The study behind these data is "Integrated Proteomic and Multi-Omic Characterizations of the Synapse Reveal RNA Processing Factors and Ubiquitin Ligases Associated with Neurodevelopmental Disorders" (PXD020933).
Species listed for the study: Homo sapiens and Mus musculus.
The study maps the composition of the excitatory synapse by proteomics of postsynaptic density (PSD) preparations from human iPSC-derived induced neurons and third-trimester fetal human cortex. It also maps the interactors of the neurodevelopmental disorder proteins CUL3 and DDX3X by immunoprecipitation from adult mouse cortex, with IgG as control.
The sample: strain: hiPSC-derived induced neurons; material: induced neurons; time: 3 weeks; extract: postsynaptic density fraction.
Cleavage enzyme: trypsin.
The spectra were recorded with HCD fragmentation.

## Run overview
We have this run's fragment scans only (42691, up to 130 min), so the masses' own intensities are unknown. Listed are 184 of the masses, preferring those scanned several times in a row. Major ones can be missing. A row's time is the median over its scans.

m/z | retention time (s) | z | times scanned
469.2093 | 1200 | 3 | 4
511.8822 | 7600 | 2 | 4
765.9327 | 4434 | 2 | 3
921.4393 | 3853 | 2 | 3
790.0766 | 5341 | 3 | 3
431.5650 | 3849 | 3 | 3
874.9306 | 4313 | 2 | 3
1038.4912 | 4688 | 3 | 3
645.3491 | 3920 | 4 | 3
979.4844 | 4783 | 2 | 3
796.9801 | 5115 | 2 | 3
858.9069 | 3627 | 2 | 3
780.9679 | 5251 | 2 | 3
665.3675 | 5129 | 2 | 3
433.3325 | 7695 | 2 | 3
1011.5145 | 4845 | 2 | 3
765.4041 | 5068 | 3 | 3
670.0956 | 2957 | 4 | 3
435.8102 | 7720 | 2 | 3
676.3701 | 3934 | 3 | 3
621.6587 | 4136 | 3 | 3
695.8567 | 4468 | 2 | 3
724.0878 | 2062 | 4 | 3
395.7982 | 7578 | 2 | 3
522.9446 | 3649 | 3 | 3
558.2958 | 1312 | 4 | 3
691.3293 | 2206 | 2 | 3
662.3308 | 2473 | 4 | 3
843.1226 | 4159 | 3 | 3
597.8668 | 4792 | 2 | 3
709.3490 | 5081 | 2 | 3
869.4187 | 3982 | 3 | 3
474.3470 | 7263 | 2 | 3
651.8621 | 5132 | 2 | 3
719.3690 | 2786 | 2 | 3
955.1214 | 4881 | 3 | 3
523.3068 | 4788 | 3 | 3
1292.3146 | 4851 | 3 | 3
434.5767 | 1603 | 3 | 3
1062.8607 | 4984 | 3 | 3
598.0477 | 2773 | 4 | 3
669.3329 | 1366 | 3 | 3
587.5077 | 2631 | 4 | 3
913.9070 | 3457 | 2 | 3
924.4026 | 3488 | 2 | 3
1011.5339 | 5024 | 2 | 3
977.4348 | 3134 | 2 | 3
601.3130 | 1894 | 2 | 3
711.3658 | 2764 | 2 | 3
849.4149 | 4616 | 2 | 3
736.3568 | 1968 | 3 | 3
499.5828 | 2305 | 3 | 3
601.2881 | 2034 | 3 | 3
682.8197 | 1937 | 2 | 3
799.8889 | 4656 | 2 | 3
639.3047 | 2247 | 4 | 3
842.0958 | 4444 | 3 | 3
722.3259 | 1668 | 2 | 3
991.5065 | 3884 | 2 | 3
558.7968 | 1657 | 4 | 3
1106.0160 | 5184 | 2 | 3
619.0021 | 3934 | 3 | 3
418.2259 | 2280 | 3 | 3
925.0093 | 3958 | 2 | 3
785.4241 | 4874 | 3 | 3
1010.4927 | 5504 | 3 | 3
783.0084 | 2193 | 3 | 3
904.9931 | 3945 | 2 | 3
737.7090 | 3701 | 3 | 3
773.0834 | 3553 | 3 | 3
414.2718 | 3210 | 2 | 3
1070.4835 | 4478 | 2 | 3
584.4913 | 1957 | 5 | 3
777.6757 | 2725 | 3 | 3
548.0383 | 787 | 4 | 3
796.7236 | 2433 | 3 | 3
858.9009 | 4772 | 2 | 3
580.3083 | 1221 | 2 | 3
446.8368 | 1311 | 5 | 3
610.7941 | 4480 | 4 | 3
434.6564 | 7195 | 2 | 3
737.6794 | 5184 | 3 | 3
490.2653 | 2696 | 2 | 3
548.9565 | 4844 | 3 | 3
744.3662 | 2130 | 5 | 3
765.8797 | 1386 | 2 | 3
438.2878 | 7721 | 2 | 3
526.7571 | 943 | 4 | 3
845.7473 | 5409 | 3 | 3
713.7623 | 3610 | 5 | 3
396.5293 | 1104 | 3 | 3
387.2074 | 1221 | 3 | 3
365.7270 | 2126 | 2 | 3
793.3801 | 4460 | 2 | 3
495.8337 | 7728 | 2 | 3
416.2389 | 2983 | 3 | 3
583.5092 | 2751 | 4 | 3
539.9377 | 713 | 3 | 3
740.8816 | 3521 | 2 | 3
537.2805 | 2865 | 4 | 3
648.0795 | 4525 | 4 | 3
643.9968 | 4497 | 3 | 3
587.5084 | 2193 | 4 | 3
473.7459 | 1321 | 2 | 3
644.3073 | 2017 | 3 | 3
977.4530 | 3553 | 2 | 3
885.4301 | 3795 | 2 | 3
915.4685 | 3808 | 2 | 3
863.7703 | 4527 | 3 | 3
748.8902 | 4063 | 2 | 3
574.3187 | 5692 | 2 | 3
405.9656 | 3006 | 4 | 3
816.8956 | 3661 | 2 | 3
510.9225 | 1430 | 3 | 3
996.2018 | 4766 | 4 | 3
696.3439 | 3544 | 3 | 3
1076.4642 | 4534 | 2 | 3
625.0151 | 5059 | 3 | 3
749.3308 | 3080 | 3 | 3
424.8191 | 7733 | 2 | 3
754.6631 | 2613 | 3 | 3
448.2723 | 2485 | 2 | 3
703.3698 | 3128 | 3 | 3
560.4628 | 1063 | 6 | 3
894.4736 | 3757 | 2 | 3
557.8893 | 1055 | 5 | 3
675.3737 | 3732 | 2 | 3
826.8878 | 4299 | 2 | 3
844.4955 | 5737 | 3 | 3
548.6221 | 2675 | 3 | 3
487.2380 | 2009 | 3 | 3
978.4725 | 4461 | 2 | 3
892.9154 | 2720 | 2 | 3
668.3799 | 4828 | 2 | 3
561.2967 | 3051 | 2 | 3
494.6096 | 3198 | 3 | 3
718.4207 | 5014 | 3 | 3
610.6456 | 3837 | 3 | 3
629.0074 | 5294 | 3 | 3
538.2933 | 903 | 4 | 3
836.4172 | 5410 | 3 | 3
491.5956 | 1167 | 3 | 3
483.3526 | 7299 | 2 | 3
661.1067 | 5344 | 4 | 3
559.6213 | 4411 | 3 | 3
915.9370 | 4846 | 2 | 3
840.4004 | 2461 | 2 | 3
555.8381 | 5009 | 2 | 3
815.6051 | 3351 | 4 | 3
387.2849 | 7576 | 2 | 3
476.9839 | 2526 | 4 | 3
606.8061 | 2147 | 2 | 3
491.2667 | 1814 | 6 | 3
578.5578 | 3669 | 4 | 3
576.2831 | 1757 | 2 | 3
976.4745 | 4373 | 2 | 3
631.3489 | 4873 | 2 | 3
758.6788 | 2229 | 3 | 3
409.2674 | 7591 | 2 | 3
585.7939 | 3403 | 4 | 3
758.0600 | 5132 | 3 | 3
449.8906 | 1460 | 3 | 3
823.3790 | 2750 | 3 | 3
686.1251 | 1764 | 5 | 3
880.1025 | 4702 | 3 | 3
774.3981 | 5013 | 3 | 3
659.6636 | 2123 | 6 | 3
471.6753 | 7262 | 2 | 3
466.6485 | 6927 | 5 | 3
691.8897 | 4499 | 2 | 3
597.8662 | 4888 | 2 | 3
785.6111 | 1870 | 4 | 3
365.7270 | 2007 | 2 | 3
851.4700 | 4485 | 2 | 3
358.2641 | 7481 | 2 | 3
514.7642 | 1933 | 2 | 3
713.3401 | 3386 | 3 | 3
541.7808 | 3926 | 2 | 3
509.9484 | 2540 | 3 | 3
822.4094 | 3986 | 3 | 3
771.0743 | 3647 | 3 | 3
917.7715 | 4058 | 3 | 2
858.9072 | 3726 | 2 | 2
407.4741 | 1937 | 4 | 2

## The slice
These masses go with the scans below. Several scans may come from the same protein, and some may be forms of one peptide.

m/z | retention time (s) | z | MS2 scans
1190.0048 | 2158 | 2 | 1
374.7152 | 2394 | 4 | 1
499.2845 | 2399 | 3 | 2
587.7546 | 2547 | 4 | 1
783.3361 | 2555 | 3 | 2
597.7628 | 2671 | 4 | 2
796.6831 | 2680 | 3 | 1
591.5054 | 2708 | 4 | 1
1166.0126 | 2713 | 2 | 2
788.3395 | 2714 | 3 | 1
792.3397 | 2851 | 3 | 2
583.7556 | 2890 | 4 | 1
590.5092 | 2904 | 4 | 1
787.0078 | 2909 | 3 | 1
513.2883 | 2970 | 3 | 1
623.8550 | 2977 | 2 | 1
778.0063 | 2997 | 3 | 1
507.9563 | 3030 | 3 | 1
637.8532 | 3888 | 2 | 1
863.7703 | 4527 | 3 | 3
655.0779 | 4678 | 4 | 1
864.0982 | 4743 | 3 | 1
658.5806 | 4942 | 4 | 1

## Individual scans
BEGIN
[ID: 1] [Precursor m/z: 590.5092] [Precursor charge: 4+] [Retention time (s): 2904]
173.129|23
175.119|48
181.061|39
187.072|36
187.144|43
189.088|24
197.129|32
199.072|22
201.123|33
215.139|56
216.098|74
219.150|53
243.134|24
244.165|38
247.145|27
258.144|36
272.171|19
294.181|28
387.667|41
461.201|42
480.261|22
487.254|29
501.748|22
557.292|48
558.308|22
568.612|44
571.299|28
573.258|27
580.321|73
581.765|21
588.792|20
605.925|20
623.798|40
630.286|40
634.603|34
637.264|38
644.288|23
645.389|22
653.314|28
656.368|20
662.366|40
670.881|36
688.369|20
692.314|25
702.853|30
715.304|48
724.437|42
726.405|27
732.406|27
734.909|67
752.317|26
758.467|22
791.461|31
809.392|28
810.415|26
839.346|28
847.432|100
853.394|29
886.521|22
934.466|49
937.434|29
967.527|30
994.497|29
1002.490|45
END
Peak assignments: 294.18 y2, 480.26 y3, 809.39 y6, 937.43 y7, 839.35 y13²⁺, 634.60 y15³⁺, 715.30 y17³⁺, 216.10 b2, 199.07 b2-NH3
Best candidate: SQLESHS(fo)DQNMHQAEEWFK
Match confidence: 30%
Lower-ranked matches: SQLES(fo)HSDQNMHQAEEWFK - 5%
Positional isomers that this scan does not fully resolve.
Source protein: Neurofilament medium polypeptide (NEFM, P07197), if the peptide is right

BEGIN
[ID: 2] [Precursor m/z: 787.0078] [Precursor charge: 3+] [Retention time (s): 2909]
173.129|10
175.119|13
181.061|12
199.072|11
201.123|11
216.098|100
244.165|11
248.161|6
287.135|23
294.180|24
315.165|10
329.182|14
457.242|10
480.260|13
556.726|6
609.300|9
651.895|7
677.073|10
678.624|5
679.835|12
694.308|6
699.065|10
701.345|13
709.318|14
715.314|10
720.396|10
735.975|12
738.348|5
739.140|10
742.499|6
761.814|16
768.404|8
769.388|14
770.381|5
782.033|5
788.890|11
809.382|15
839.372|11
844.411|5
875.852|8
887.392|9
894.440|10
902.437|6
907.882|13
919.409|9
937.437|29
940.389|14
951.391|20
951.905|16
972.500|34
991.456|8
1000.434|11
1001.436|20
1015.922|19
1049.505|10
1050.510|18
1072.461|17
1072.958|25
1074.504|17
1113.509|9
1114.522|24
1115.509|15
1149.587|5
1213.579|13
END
Peak assignments: 294.18 y2, 480.26 y3, 609.30 y4, 738.35 y5, 809.38 y6, 937.44 y7, 1074.50 y8, 907.88 y14²⁺, 951.39 y15²⁺, 1015.92 y16²⁺, 1072.46 y17²⁺, 216.10 b2, 329.18 b3, 875.85 b15²⁺, 940.39 b16²⁺, 715.31 y11-H2O²⁺, 199.07 b2-NH3, 1072.96 y17²⁺ iso1
Best candidate: SQLESHS(fo)DQNMHQAEEWFK
Match confidence: 75%
Lower-ranked matches: SQLES(fo)HSDQNMHQAEEWFK - 5%
Positional isomers that this scan does not fully resolve.
Source protein: Neurofilament medium polypeptide (NEFM, P07197), if the peptide is right

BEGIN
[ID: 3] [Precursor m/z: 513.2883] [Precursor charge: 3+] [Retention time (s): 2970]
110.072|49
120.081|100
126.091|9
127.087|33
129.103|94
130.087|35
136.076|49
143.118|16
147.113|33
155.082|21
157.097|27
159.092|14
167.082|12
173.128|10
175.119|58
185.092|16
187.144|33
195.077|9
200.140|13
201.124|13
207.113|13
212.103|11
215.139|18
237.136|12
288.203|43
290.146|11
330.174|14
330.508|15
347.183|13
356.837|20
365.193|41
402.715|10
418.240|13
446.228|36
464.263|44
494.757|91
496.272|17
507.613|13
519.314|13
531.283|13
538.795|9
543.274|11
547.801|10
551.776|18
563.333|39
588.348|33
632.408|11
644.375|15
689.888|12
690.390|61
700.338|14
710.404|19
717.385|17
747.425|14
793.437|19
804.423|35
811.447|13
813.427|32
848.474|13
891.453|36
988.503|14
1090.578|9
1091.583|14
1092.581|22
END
Peak assignments: 147.11 y1, 519.31 y5, 747.43 y7, 848.47 y8, 690.39 b5, 129.10 y1-H2O, 130.09 y1-NH3, 143.12 a1, 507.61 prec-NH3³⁺, 136.08 imm. Y
Best candidate: (ac)-KDYLKTDISTALK
Match confidence: 25%
Lower-ranked matches: -
Source protein: Neurofilament medium polypeptide (NEFM, P07197), if the peptide is right

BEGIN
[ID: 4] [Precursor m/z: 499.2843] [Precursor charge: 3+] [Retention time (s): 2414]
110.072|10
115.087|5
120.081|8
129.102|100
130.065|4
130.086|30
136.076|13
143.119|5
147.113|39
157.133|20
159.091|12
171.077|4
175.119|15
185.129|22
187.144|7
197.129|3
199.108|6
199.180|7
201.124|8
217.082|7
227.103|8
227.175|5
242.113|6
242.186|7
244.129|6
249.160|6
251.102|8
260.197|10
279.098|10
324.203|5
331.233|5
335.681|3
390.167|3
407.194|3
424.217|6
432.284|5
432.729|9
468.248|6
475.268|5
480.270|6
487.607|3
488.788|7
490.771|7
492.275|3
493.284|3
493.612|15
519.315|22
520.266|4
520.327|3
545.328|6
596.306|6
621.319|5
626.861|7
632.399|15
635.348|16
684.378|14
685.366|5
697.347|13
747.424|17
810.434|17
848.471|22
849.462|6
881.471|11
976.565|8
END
Peak assignments: 147.11 y1, 260.20 y2, 331.23 y3, 432.28 y4, 519.32 y5, 632.40 y6, 747.42 y7, 848.47 y8, 976.57 y9, 488.79 y9²⁺, 545.33 y10²⁺, 626.86 y11²⁺, 684.38 y12²⁺, 244.13 b2, 407.19 b3, 432.73 b7²⁺, 129.10 y1-H2O, 130.09 y1-NH3, 242.19 y2-H2O, 227.10 b2-NH3, 390.17 b3-NH3, 424.22 b7-NH3²⁺, 480.27 b8-H2O²⁺, 493.28 prec-H2O³⁺, 493.61 prec-NH3³⁺, 157.13 int(AL-CO), 185.13 int(AL), 201.12 int(IS), 217.08 int(TD), 251.10 int(DY-CO), 279.10 int(DY), 136.08 imm. Y
Best candidate: KDYLKTDISTALK
Match confidence: 99%
Lower-ranked matches: -
Source protein: Neurofilament medium polypeptide (NEFM, P07197)

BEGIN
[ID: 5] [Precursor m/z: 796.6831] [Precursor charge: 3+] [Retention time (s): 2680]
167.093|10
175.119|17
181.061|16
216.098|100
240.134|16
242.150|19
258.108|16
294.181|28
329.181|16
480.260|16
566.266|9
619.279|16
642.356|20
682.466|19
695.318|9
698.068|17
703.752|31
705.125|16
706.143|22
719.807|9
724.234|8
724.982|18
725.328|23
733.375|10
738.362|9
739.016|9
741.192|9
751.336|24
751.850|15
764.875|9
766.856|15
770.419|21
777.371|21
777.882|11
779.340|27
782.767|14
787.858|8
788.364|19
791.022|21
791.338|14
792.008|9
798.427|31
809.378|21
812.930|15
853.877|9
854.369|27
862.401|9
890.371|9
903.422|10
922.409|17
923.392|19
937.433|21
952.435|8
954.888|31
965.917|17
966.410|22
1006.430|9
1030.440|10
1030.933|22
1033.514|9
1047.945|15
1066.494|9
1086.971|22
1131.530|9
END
Peak assignments: 294.18 y2, 480.26 y3, 809.38 y6, 937.43 y7, 1131.53 y8, 566.27 y8²⁺, 853.88 y13²⁺, 922.41 y14²⁺, 965.92 y15²⁺, 1030.44 y16²⁺, 1086.97 y17²⁺, 724.98 y17³⁺, 216.10 b2, 329.18 b3, 890.37 b15²⁺, 954.89 b16²⁺, 1047.95 b17²⁺, 751.34 b7-H2O, 966.41 y15²⁺ iso1, 1030.93 y16²⁺ iso1
Best candidate: SQLESHSDQNMH(cam)QAEEWFK
Match confidence: 75%
Lower-ranked matches: -
Source protein: Neurofilament medium polypeptide (NEFM, P07197), if the peptide is right

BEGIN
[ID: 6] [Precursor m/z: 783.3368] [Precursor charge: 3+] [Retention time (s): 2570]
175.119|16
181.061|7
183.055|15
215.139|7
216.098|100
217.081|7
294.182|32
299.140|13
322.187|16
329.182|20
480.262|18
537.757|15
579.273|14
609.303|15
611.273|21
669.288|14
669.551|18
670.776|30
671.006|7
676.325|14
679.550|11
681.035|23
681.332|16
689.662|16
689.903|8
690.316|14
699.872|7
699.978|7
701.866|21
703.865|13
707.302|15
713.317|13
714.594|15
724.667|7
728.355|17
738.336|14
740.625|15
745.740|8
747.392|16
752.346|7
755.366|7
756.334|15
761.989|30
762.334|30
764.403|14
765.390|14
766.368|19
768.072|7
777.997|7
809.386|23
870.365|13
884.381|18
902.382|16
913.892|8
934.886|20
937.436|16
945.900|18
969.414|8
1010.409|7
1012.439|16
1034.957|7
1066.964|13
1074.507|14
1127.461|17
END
Peak assignments: 294.18 y2, 480.26 y3, 609.30 y4, 738.34 y5, 809.39 y6, 937.44 y7, 1074.51 y8, 537.76 y8²⁺, 611.27 y9²⁺, 902.38 y14²⁺, 945.90 y15²⁺, 1010.41 y16²⁺, 1066.96 y17²⁺, 216.10 b2, 329.18 b3, 884.38 b8, 1012.44 b9, 1127.46 b10, 870.37 b15²⁺, 934.89 b16²⁺, 579.27 y9-CH4SO²⁺, 913.89 y15-CH4SO²⁺, 1034.96 y17-CH4SO²⁺, 217.08 int(ES)
Best candidate: SQLESHSDQN(deam)M(ox)HQAEEWFK
Match confidence: 95%
Lower-ranked matches: -
Source protein: Neurofilament medium polypeptide (NEFM, P07197)

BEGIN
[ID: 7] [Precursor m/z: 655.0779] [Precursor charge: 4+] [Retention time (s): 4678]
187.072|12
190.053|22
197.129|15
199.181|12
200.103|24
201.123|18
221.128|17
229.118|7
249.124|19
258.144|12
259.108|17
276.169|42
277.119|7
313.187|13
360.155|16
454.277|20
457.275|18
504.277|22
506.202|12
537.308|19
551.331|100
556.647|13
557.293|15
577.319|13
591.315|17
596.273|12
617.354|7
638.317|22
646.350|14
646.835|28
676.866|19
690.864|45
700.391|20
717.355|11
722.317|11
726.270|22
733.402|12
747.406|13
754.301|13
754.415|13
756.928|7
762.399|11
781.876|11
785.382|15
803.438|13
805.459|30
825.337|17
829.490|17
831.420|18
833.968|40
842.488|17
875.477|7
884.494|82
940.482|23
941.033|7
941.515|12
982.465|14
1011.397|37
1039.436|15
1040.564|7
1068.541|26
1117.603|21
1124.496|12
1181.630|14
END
Peak assignments: 504.28 y4, 617.35 y5, 754.42 y6, 940.48 y8, 1068.54 y9, 1181.63 y10, 591.32 y10²⁺, 690.86 y12²⁺, 747.41 y13²⁺, 726.27 b6, 825.34 b7, 1011.40 b9, 506.20 b9²⁺, 1124.50 b10, 646.35 y11-H2O²⁺, 646.84 y11-NH3²⁺, 313.19 int(LAQ)
Best candidate: SNHEEEVADLLAQIQAS(fo)HITVER
Match confidence: 85%
Lower-ranked matches: -
Source protein: Neurofilament medium polypeptide (NEFM, P07197)

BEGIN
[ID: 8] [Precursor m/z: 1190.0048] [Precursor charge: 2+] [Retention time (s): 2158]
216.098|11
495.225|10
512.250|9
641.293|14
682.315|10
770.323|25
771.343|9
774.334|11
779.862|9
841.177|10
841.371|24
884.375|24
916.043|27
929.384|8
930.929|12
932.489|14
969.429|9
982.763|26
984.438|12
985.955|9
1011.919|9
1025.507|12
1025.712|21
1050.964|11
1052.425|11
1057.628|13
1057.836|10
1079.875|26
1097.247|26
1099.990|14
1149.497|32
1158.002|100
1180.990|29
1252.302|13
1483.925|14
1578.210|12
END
Peak assignments: 512.25 y3, 641.29 y4, 841.37 y6, 969.43 y7, 216.10 b2, 682.32 b6, 884.38 b8, 495.23 y3-NH3, 1158.00 prec-CH4SO²⁺, 1180.99 prec-H2O²⁺
Best candidate: SQLESHSDQNM(ox)HQAEEW(diox)FK
Match confidence: 40%
Lower-ranked matches: -
Source protein: Neurofilament medium polypeptide (NEFM, P07197), if the peptide is right

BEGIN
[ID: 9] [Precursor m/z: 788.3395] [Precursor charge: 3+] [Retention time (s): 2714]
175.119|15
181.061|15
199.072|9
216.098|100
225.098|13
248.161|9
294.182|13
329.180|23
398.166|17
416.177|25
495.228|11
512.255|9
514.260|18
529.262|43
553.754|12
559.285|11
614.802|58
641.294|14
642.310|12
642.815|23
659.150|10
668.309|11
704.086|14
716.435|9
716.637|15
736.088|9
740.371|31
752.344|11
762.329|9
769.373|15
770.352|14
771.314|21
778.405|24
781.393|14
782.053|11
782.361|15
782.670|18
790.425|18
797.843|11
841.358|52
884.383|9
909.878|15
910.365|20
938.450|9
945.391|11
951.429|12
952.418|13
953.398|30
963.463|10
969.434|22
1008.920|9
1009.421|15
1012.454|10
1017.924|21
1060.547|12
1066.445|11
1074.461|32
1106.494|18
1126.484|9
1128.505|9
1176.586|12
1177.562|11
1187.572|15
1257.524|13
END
Against scan 6, this peptide measures about 15.01 Da heavier. The peaks in common include that scan's b2, b3, b8 and y2. Shifted by that mass, divided by the ion's charge: scan 6's y14²⁺ to 909.88, y15²⁺ to 953.40, y16²⁺ to 1017.92, y17²⁺ to 1074.46.
Peak assignments: 294.18 y2, 512.26 y3, 641.29 y4, 969.43 y7, 1106.49 y8, 553.75 y8²⁺, 797.84 y12²⁺, 909.88 y14²⁺, 953.40 y15²⁺, 1017.92 y16²⁺, 1074.46 y17²⁺, 216.10 b2, 329.18 b3, 884.38 b8, 1126.48 b10, 1257.52 b11, 495.23 y3-NH3, 951.43 y7-H2O, 952.42 y7-NH3, 1008.92 y16-H2O²⁺, 1009.42 y16-NH3²⁺, 199.07 b2-NH3, 782.67 prec-NH3³⁺, 225.10 int(SH)
Best candidate: SQLESHSDQNMHQAEEW(diox)FK
Match confidence: 90%
Lower-ranked matches: -
Source protein: Neurofilament medium polypeptide (NEFM, P07197)

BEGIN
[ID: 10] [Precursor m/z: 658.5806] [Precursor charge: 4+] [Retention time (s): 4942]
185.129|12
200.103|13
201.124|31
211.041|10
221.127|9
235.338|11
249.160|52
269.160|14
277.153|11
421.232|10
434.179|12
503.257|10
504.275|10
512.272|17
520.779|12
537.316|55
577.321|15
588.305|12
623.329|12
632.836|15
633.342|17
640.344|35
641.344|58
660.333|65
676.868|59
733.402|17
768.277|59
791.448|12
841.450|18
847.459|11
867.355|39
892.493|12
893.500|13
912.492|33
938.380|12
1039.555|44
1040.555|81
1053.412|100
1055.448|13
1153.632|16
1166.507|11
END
Peak assignments: -
Best candidate: none found

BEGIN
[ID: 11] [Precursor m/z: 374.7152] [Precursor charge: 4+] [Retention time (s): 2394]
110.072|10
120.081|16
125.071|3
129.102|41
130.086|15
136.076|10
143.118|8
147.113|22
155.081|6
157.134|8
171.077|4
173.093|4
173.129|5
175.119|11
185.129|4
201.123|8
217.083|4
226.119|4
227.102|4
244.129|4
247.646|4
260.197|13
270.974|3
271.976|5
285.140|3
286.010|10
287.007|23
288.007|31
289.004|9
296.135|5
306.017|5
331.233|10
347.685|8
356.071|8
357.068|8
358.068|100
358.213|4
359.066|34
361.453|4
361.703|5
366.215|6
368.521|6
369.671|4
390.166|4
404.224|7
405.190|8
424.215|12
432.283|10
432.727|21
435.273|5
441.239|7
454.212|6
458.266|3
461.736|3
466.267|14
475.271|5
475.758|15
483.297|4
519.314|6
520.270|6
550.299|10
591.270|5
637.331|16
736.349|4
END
The same neutral mass as scan 4, in a different charge state and at about the same time. Recurring here: that scan's b2, b7²⁺, y1, y2, y3, y4 and y5.
Peak assignments: 147.11 y1, 260.20 y2, 331.23 y3, 432.28 y4, 519.31 y5, 244.13 b2, 432.73 b7²⁺, 129.10 y1-H2O, 130.09 y1-NH3, 226.12 b2-H2O, 227.10 b2-NH3, 390.17 b3-NH3, 424.22 b7-NH3²⁺, 136.08 imm. Y
Best candidate: KDYLKTDISTALK
Match confidence: 99%
Lower-ranked matches: -
Source protein: Neurofilament medium polypeptide (NEFM, P07197)

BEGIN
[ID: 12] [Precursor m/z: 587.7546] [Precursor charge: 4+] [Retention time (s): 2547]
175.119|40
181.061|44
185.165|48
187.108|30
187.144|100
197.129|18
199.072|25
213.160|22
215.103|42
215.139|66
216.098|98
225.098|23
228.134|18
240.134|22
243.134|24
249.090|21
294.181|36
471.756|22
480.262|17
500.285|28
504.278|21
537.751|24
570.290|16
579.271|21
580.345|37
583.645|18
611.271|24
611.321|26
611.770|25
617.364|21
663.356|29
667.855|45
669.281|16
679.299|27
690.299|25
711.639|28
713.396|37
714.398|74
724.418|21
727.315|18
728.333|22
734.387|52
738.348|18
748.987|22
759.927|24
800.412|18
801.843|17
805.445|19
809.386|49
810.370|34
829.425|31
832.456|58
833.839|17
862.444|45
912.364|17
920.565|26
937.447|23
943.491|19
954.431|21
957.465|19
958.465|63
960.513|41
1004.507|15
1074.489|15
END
Same neutral mass as scan 6, in a different charge state and at about the same time. Shared peaks include scan 6's y2, y3, y5, y6, y7, y8, y8²⁺ and y9²⁺.
Peak assignments: 294.18 y2, 480.26 y3, 738.35 y5, 809.39 y6, 937.45 y7, 1074.49 y8, 537.75 y8²⁺, 611.27 y9²⁺, 833.84 y13²⁺, 711.64 y17³⁺, 216.10 b2, 579.27 y9-CH4SO²⁺, 801.84 y13-CH4SO²⁺, 199.07 b2-NH3, 611.77 y9²⁺ iso1
Best candidate: SQLESHSDQN(deam)M(ox)HQAEEWFK
Match confidence: 75%
Lower-ranked matches: SQLESHSDQ(deam)NM(ox)HQAEEWFK - 15%
Positional isomers that this scan does not fully resolve.
Source protein: Neurofilament medium polypeptide (NEFM, P07197)

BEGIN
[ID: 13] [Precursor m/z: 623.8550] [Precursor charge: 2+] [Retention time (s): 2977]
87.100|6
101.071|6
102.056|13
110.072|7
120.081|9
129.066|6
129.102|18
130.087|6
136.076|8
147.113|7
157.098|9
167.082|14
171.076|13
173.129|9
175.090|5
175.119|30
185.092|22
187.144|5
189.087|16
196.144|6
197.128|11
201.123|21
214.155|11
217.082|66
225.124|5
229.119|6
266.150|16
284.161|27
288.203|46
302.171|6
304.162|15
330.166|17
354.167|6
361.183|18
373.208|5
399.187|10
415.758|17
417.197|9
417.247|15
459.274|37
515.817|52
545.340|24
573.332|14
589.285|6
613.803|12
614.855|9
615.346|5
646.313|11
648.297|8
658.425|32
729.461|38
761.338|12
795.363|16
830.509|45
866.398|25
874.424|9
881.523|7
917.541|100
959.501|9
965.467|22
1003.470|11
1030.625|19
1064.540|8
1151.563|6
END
Peak assignments: 175.12 y1, 288.20 y2, 417.25 y3, 545.34 y4, 658.43 y5, 729.46 y6, 830.51 y7, 415.76 y7²⁺, 917.54 y8, 459.27 y8²⁺, 1030.63 y9, 515.82 y9²⁺, 573.33 y10²⁺, 217.08 b2, 330.17 b3, 417.20 b4, 589.29 b6, 959.50 b9, 399.19 b4-H2O, 189.09 a2, 302.17 a3, 615.35 prec-NH3²⁺, 173.13 int(IS-CO), 201.12 int(IS), 229.12 int(DI), 373.21 int(ISTA), 102.06 imm. E
Best candidate: TDISTALKEIR
Match confidence: 99%
Lower-ranked matches: -
Source protein: Neurofilament medium polypeptide (NEFM, P07197)

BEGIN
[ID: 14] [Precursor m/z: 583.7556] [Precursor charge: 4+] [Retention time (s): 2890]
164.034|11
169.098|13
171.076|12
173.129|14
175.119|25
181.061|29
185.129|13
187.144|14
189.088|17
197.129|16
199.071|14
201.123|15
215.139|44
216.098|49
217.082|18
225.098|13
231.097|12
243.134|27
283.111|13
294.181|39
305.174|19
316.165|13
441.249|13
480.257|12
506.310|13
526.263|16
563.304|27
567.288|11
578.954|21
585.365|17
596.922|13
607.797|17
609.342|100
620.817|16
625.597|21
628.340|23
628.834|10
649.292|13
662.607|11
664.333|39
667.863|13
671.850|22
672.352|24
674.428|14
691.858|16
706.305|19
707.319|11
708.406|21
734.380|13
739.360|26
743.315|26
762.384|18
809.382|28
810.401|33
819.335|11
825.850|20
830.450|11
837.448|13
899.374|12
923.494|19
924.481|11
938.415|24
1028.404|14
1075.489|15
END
Relative to scan 6, the neutral mass is about 16.00 Da lighter. Recurring here: scan 6's b2, y2, y3 and y6.
Peak assignments: 294.18 y2, 480.26 y3, 809.38 y6, 1075.49 y8, 825.85 y13²⁺, 625.60 y15³⁺, 706.31 y17³⁺, 216.10 b2, 199.07 b2-NH3
Best candidate: SQLESHSDQNMHQ(deam)AEEWFK
Match confidence: 80%
Lower-ranked matches: SQLESHSDQN(deam)MHQAEEWFK - 5%
Positional isomers that this scan does not fully resolve.
Source protein: Neurofilament medium polypeptide (NEFM, P07197)

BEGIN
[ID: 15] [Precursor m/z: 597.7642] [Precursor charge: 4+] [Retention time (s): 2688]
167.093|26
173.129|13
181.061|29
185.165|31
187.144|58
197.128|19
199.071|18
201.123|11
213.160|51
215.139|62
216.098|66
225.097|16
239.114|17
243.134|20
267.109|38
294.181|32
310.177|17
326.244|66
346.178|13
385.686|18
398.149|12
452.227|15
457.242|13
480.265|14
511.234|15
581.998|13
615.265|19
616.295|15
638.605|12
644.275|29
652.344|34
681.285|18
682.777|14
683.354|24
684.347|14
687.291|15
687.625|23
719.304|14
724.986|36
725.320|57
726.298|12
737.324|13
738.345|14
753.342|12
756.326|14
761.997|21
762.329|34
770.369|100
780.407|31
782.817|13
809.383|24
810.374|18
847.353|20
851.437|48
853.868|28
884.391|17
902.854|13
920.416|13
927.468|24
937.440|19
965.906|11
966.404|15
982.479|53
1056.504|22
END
Against scan 9, this peptide measures about 25.03 Da heavier. Recurring here: scan 9's b2 and y2. Moved by the same mass, divided by the ion's charge: that scan's y15²⁺ to 965.91.
Peak assignments: 294.18 y2, 480.27 y3, 738.35 y5, 809.38 y6, 937.44 y7, 853.87 y13²⁺, 615.27 y14³⁺, 965.91 y15²⁺, 644.28 y15³⁺, 687.29 y16³⁺, 724.99 y17³⁺, 216.10 b2, 726.30 b12²⁺, 920.42 y7-NH3, 199.07 b2-NH3, 687.63 y16³⁺ iso1, 725.32 y17³⁺ iso1, 966.40 y15²⁺ iso1
Best candidate: SQLESHSDQNMH(cam)QAEEWFK
Match confidence: 55%
Lower-ranked matches: SQLESH(cam)SDQNMHQAEEWFK - 10%
Positional isomers that this scan does not fully resolve.
Source protein: Neurofilament medium polypeptide (NEFM, P07197), if the peptide is right

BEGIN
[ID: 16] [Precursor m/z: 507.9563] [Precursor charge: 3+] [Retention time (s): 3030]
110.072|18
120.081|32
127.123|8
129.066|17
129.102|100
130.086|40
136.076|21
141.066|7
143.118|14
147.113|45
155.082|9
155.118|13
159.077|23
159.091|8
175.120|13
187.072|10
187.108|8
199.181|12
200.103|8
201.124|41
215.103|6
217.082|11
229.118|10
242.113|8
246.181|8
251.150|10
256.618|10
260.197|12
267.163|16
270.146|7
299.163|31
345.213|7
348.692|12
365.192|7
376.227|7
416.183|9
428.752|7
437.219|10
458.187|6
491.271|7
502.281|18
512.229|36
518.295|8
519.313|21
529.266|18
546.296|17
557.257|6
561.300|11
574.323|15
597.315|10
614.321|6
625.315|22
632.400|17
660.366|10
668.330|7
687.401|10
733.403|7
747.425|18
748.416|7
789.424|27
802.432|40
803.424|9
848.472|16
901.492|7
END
Compared with scan 11, the neutral mass is about 26.02 Da heavier. Shared peaks include scan 11's y1, y2 and y5. Moved by the same mass: that scan's b2 to 270.15.
Peak assignments: 147.11 y1, 260.20 y2, 519.31 y5, 632.40 y6, 747.43 y7, 848.47 y8, 155.12 b1, 270.15 b2, 546.30 b4, 502.28 b8²⁺, 129.10 y1-H2O, 130.09 y1-NH3, 416.18 b3-NH3, 529.27 b4-NH3, 437.22 b7-NH3²⁺, 127.12 a1, 518.30 a4, 136.08 imm. Y
Best candidate: (+26)-KDYLKTDISTALK
Match confidence: 90%
Lower-ranked matches: -
Source protein: Neurofilament medium polypeptide (NEFM, P07197)

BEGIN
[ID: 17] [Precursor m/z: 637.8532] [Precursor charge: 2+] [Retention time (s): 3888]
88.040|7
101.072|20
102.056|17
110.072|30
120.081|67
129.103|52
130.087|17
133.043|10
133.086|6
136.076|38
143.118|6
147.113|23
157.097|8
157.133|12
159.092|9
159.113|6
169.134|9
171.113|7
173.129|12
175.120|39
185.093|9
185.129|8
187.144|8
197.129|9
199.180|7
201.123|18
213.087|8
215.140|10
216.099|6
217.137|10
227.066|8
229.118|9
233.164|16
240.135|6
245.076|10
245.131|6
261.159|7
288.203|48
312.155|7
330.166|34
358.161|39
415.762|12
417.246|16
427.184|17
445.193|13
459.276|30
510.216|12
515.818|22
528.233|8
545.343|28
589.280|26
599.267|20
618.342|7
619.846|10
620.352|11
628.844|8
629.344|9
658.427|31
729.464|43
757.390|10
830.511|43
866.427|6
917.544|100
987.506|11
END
Against scan 13, this peptide measures about 28.00 Da heavier. Shared peaks include scan 13's y4, y5, y6, y7, y7²⁺, y8, y8²⁺ and y9²⁺. Moved by the same mass: that scan's b2 to 245.08, b3 to 358.16, b4 to 445.19, b9 to 987.51.
Peak assignments: 175.12 y1, 288.20 y2, 417.25 y3, 545.34 y4, 658.43 y5, 729.46 y6, 830.51 y7, 415.76 y7²⁺, 917.54 y8, 459.28 y8²⁺, 515.82 y9²⁺, 245.08 b2, 358.16 b3, 445.19 b4, 987.51 b9, 227.07 b2-H2O, 427.18 b4-H2O, 528.23 b5-H2O, 599.27 b6-H2O, 102.06 a1, 330.17 a3, 628.84 prec-H2O²⁺, 629.34 prec-NH3²⁺, 157.13 int(AL-CO), 173.13 int(IS-CO), 185.13 int(AL), 201.12 int(IS), 229.12 int(DI), 88.04 imm. D
Best candidate: (fo)-TDISTALKEIR
Match confidence: 90%
Lower-ranked matches: -
Source protein: Neurofilament medium polypeptide (NEFM, P07197)

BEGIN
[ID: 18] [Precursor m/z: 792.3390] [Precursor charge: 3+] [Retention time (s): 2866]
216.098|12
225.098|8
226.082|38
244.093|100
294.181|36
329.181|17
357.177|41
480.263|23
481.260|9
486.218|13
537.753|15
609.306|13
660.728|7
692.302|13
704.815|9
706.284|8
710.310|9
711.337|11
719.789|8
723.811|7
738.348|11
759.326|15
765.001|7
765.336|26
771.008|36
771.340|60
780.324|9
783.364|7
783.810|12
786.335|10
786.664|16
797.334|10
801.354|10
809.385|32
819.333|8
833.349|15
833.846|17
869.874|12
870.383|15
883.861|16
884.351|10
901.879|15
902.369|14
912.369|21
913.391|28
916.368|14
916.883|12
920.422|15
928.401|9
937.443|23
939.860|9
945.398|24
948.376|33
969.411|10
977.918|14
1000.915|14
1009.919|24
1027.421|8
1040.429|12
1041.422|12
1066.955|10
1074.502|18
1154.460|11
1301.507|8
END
Against scan 6, the neutral mass is about 27.01 Da heavier. Recurring here: scan 6's y2, y3, y4, y5, y6, y7, y8 and y8²⁺. Moved by the same mass, divided by the ion's charge: that scan's b10 to 1154.46, b15²⁺ to 883.86, b16²⁺ to 948.38.
Peak assignments: 294.18 y2, 480.26 y3, 609.31 y4, 738.35 y5, 809.39 y6, 937.44 y7, 1074.50 y8, 537.75 y8²⁺, 833.35 y13²⁺, 901.88 y14²⁺, 945.40 y15²⁺, 1009.92 y16²⁺, 244.09 b2, 357.18 b3, 486.22 b4, 710.31 b6, 797.33 b7, 912.37 b8, 1040.43 b9, 1154.46 b10, 1301.51 b11, 719.79 b12²⁺, 783.81 b13²⁺, 819.33 b14²⁺, 883.86 b15²⁺, 948.38 b16²⁺, 1041.42 b17²⁺, 920.42 y7-NH3, 723.81 y11-NH3²⁺, 801.35 y13-CH4SO²⁺, 977.92 y16-CH4SO²⁺, 1000.92 y16-H2O²⁺, 226.08 b2-H2O, 692.30 b6-H2O, 780.32 b7-NH3, 939.86 b16-NH3²⁺, 216.10 a2, 329.18 a3, 771.01 prec-CH4SO³⁺, 786.34 prec-H2O³⁺, 786.66 prec-NH3³⁺, 225.10 int(SH), 771.34 prec-CH4SO³⁺ iso1, 833.85 y13²⁺ iso1
Best candidate: (fo)-SQLESHSDQNM(ox)HQAEEWFK
Match confidence: 90%
Lower-ranked matches: -
Source protein: Neurofilament medium polypeptide (NEFM, P07197)

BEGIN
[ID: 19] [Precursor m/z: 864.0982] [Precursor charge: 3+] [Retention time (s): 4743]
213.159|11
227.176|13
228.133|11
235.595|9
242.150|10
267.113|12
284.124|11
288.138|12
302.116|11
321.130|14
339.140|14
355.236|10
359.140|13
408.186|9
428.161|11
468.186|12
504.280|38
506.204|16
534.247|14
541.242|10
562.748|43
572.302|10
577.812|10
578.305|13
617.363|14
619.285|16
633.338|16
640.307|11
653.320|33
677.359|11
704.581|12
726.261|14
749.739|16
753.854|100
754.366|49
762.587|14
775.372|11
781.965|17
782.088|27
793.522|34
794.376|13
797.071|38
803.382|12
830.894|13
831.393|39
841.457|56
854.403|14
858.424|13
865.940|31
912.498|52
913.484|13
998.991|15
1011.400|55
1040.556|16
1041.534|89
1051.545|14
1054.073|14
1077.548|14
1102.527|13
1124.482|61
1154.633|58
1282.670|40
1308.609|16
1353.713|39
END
Compared with scan 7, the neutral mass is about 27.01 Da lighter. The peaks in common include scan 7's b6, b9, b9²⁺, b10, y4 and y5. Shifted by that mass, divided by the ion's charge: that scan's y9 to 1041.53, y10 to 1154.63, y10²⁺ to 577.81, y12²⁺ to 677.36.
Peak assignments: 504.28 y4, 617.36 y5, 841.46 y7, 912.50 y8, 1041.53 y9, 1154.63 y10, 577.81 y10²⁺, 1282.67 y11, 1353.71 y12, 677.36 y12²⁺, 797.07 y21³⁺, 339.14 b3, 468.19 b4, 726.26 b6, 1011.40 b9, 506.20 b9²⁺, 1124.48 b10, 562.75 b10²⁺, 619.29 b11²⁺, 1308.61 b12, 775.37 b14²⁺, 633.34 y11-NH3²⁺, 321.13 b3-H2O, 830.89 b15-H2O²⁺, 831.39 b15-NH3²⁺, 858.42 prec-NH3³⁺, 227.18 int(LL), 242.15 int(QI)
Best candidate: SNHEEEVADLLAQIQ(deam)ASHITVER
Match confidence: 98%
Lower-ranked matches: -
Source protein: Neurofilament medium polypeptide (NEFM, P07197)

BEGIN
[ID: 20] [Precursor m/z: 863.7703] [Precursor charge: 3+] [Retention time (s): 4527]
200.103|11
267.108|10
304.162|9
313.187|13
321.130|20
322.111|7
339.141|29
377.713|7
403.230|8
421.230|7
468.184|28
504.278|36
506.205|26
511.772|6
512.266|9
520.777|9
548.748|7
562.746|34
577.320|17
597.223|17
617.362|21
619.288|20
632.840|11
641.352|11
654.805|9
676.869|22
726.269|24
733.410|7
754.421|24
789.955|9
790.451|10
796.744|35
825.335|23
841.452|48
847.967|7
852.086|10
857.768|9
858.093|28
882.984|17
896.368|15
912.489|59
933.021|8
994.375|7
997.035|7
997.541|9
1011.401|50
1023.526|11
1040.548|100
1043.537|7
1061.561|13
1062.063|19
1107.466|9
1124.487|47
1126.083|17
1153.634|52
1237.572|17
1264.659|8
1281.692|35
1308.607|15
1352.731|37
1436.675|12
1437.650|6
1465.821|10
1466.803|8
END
Against scan 19, this peptide measures about 0.98 Da lighter. Recurring here: that scan's b10, b10²⁺, b11²⁺, b12, y4, y5, y7 and y8. Shifted by that mass, divided by the ion's charge: scan 19's y9 to 1040.55, y10 to 1153.63, y10²⁺ to 577.32, y11 to 1281.69, y12 to 1352.73.
Peak assignments: 304.16 y2, 403.23 y3, 504.28 y4, 617.36 y5, 754.42 y6, 377.71 y6²⁺, 841.45 y7, 421.23 y7²⁺, 912.49 y8, 1040.55 y9, 520.78 y9²⁺, 1153.63 y10, 577.32 y10²⁺, 1281.69 y11, 641.35 y11²⁺, 1352.73 y12, 676.87 y12²⁺, 1465.82 y13, 733.41 y13²⁺, 789.96 y14²⁺, 882.98 y16²⁺, 997.04 y18²⁺, 1061.56 y19²⁺, 1126.08 y20²⁺, 796.74 y21³⁺, 339.14 b3, 468.18 b4, 597.22 b5, 726.27 b6, 825.34 b7, 896.37 b8, 1011.40 b9, 506.21 b9²⁺, 1124.49 b10, 562.75 b10²⁺, 1237.57 b11, 619.29 b11²⁺, 1308.61 b12, 654.81 b12²⁺, 1436.68 b13, 1023.53 y9-NH3, 511.77 y9-H2O²⁺, 512.27 y9-NH3²⁺, 1264.66 y11-NH3, 632.84 y11-NH3²⁺, 321.13 b3-H2O, 322.11 b3-NH3, 994.38 b9-NH3, 1107.47 b10-NH3, 857.77 prec-H2O³⁺, 858.09 prec-NH3³⁺, 200.10 int(AQ), 267.11 int(HE), 313.19 int(LAQ), 790.45 y14²⁺ iso1, 997.54 y18²⁺ iso1, 1062.06 y19²⁺ iso1
Best candidate: SNHEEEVADLLAQIQASHITVER
Match confidence: 99%
Lower-ranked matches: -
Source protein: Neurofilament medium polypeptide (NEFM, P07197)

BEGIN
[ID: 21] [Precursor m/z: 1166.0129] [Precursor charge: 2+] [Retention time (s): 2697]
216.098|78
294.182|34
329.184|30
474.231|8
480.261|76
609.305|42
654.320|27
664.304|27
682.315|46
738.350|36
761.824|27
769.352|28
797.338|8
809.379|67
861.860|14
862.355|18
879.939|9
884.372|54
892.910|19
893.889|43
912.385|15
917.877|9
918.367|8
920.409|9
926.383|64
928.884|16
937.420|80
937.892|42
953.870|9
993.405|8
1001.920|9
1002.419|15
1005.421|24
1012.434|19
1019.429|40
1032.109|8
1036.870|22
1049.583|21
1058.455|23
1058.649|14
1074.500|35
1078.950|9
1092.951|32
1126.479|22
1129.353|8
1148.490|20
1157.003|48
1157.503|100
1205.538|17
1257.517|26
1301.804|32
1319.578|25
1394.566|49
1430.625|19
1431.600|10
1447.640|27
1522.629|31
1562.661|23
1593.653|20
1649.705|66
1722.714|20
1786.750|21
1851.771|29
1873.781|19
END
Relative to scan 9, the neutral mass is about 31.99 Da lighter. The peaks in common include that scan's b2, b3, b8, b10, b11 and y2. Moved by the same mass, divided by the ion's charge: that scan's y3 to 480.26, y4 to 609.31, y8 to 1074.50, y14²⁺ to 893.89, y16²⁺ to 1001.92.
Peak assignments: 294.18 y2, 480.26 y3, 609.31 y4, 738.35 y5, 809.38 y6, 1074.50 y8, 1205.54 y9, 1319.58 y10, 1447.64 y11, 1562.66 y12, 1649.71 y13, 1786.75 y14, 893.89 y14²⁺, 1873.78 y15, 1001.92 y16²⁺, 1058.46 y17²⁺, 216.10 b2, 329.18 b3, 682.32 b6, 769.35 b7, 884.37 b8, 1012.43 b9, 1126.48 b10, 1257.52 b11, 1394.57 b12, 1522.63 b13, 761.82 b13²⁺, 1593.65 b14, 797.34 b14²⁺, 1722.71 b15, 861.86 b15²⁺, 1851.77 b16, 926.38 b16²⁺, 1019.43 b17²⁺, 1092.95 b18²⁺, 920.41 y7-NH3, 1430.63 y11-NH3, 928.88 y15-NH3²⁺, 993.41 y16-NH3²⁺, 664.30 b6-H2O, 917.88 b16-NH3²⁺, 654.32 a6, 1157.00 prec-H2O²⁺, 1157.50 prec-NH3²⁺, 862.36 b15²⁺ iso1, 1002.42 y16²⁺ iso1
Best candidate: SQLESHSDQNMHQAEEWFK
Match confidence: 99%
Lower-ranked matches: -
Source protein: Neurofilament medium polypeptide (NEFM, P07197)

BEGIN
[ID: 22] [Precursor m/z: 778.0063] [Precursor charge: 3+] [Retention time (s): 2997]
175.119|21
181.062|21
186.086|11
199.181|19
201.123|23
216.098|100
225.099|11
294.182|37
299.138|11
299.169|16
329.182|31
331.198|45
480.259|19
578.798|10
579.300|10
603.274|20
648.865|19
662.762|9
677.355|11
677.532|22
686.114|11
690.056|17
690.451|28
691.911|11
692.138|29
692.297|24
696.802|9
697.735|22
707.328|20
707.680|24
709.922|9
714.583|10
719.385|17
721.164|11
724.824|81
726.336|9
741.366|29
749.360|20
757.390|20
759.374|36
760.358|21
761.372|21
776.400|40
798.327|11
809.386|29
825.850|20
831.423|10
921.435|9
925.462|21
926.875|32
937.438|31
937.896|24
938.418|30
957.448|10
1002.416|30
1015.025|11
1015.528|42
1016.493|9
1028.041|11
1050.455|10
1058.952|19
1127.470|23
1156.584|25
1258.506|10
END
Against scan 21, this peptide measures about 0.99 Da heavier. Shared peaks include that scan's b2, b3, y2, y3 and y6. Moved by the same mass, divided by the ion's charge: that scan's b10 to 1127.47, b11 to 1258.51, b16²⁺ to 926.88, y16²⁺ to 1002.42, y17²⁺ to 1058.95.
Peak assignments: 294.18 y2, 480.26 y3, 809.39 y6, 937.44 y7, 603.27 y9²⁺, 724.82 y11²⁺, 825.85 y13²⁺, 937.90 y15²⁺, 1002.42 y16²⁺, 1058.95 y17²⁺, 216.10 b2, 329.18 b3, 1127.47 b10, 1258.51 b11, 926.88 b16²⁺, 1050.46 y17-NH3²⁺
Best candidate: SQLESHSDQN(deam)MHQAEEWFK
Match confidence: 85%
Lower-ranked matches: SQLESHSDQ(deam)NMHQAEEWFK - 10%
Positional isomers that this scan does not fully resolve.
Source protein: Neurofilament medium polypeptide (NEFM, P07197)

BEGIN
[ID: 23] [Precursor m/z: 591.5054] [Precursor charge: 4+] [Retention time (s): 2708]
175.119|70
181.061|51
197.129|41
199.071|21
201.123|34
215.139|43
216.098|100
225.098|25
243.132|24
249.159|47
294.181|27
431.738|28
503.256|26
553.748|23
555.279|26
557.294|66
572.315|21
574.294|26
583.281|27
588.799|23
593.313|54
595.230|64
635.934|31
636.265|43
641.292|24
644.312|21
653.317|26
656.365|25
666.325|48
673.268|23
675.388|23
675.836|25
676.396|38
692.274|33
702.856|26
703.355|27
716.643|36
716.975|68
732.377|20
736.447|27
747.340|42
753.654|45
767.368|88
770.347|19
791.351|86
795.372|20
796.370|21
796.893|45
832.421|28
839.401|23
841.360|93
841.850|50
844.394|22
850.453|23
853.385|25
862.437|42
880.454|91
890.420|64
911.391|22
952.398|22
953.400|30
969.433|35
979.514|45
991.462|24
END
Peak assignments: 294.18 y2, 641.29 y4, 770.35 y5, 969.43 y7, 553.75 y8²⁺, 953.40 y15²⁺, 635.93 y15³⁺, 716.64 y17³⁺, 216.10 b2, 952.40 y7-NH3, 199.07 b2-NH3, 636.27 y15³⁺ iso1, 716.98 y17³⁺ iso1
Best candidate: SQLESHSDQNMHQAEEW(diox)FK
Match confidence: 40%
Lower-ranked matches: -
Source protein: Neurofilament medium polypeptide (NEFM, P07197), if the peptide is right

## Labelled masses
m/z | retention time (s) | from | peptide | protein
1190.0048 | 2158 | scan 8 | SQLESHSDQNM(ox)HQAEEW(diox)FK (only a guess) | NEFM, if the peptide is right
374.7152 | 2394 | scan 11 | KDYLKTDISTALK | NEFM
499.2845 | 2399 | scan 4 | KDYLKTDISTALK | NEFM
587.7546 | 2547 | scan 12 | SQLESHSDQN(deam)M(ox)HQAEEWFK (site uncertain) | NEFM
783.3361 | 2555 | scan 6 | SQLESHSDQN(deam)M(ox)HQAEEWFK | NEFM
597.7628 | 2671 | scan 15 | SQLESHSDQNMH(cam)QAEEWFK (uncertain) | NEFM, if the peptide is right
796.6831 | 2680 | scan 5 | SQLESHSDQNMH(cam)QAEEWFK (uncertain) | NEFM, if the peptide is right
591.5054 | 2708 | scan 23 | SQLESHSDQNMHQAEEW(diox)FK (only a guess) | NEFM, if the peptide is right
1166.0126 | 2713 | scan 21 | SQLESHSDQNMHQAEEWFK | NEFM
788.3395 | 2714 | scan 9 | SQLESHSDQNMHQAEEW(diox)FK | NEFM
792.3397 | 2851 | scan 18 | (fo)-SQLESHSDQNM(ox)HQAEEWFK | NEFM
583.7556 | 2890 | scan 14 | SQLESHSDQNMHQ(deam)AEEWFK (site uncertain) | NEFM
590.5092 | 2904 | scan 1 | SQLESHS(fo)DQNMHQAEEWFK (only a guess) | NEFM, if the peptide is right
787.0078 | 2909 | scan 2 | SQLESHS(fo)DQNMHQAEEWFK (uncertain) | NEFM, if the peptide is right
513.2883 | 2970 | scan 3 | (ac)-KDYLKTDISTALK (only a guess) | NEFM, if the peptide is right
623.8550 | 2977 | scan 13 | TDISTALKEIR | NEFM
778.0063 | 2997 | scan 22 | SQLESHSDQN(deam)MHQAEEWFK (site uncertain) | NEFM
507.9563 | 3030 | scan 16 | (+26)-KDYLKTDISTALK | NEFM
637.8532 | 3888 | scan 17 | (fo)-TDISTALKEIR | NEFM
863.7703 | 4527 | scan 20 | SNHEEEVADLLAQIQASHITVER | NEFM
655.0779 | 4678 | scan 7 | SNHEEEVADLLAQIQAS(fo)HITVER | NEFM
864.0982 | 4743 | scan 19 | SNHEEEVADLLAQIQ(deam)ASHITVER | NEFM
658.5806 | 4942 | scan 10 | unknown | -

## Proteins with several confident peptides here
- Scans 4, 6, 7, 9, 11, 12, 13, 14, 16, 17, 18, 19, 20, 21 and 22: 4 peptides of Neurofilament medium polypeptide (NEFM, P07197). These scans cover residues 236-293 of its 916 residues. Scans 1, 2, 3, 5, 8, 15 and 23 may belong here too.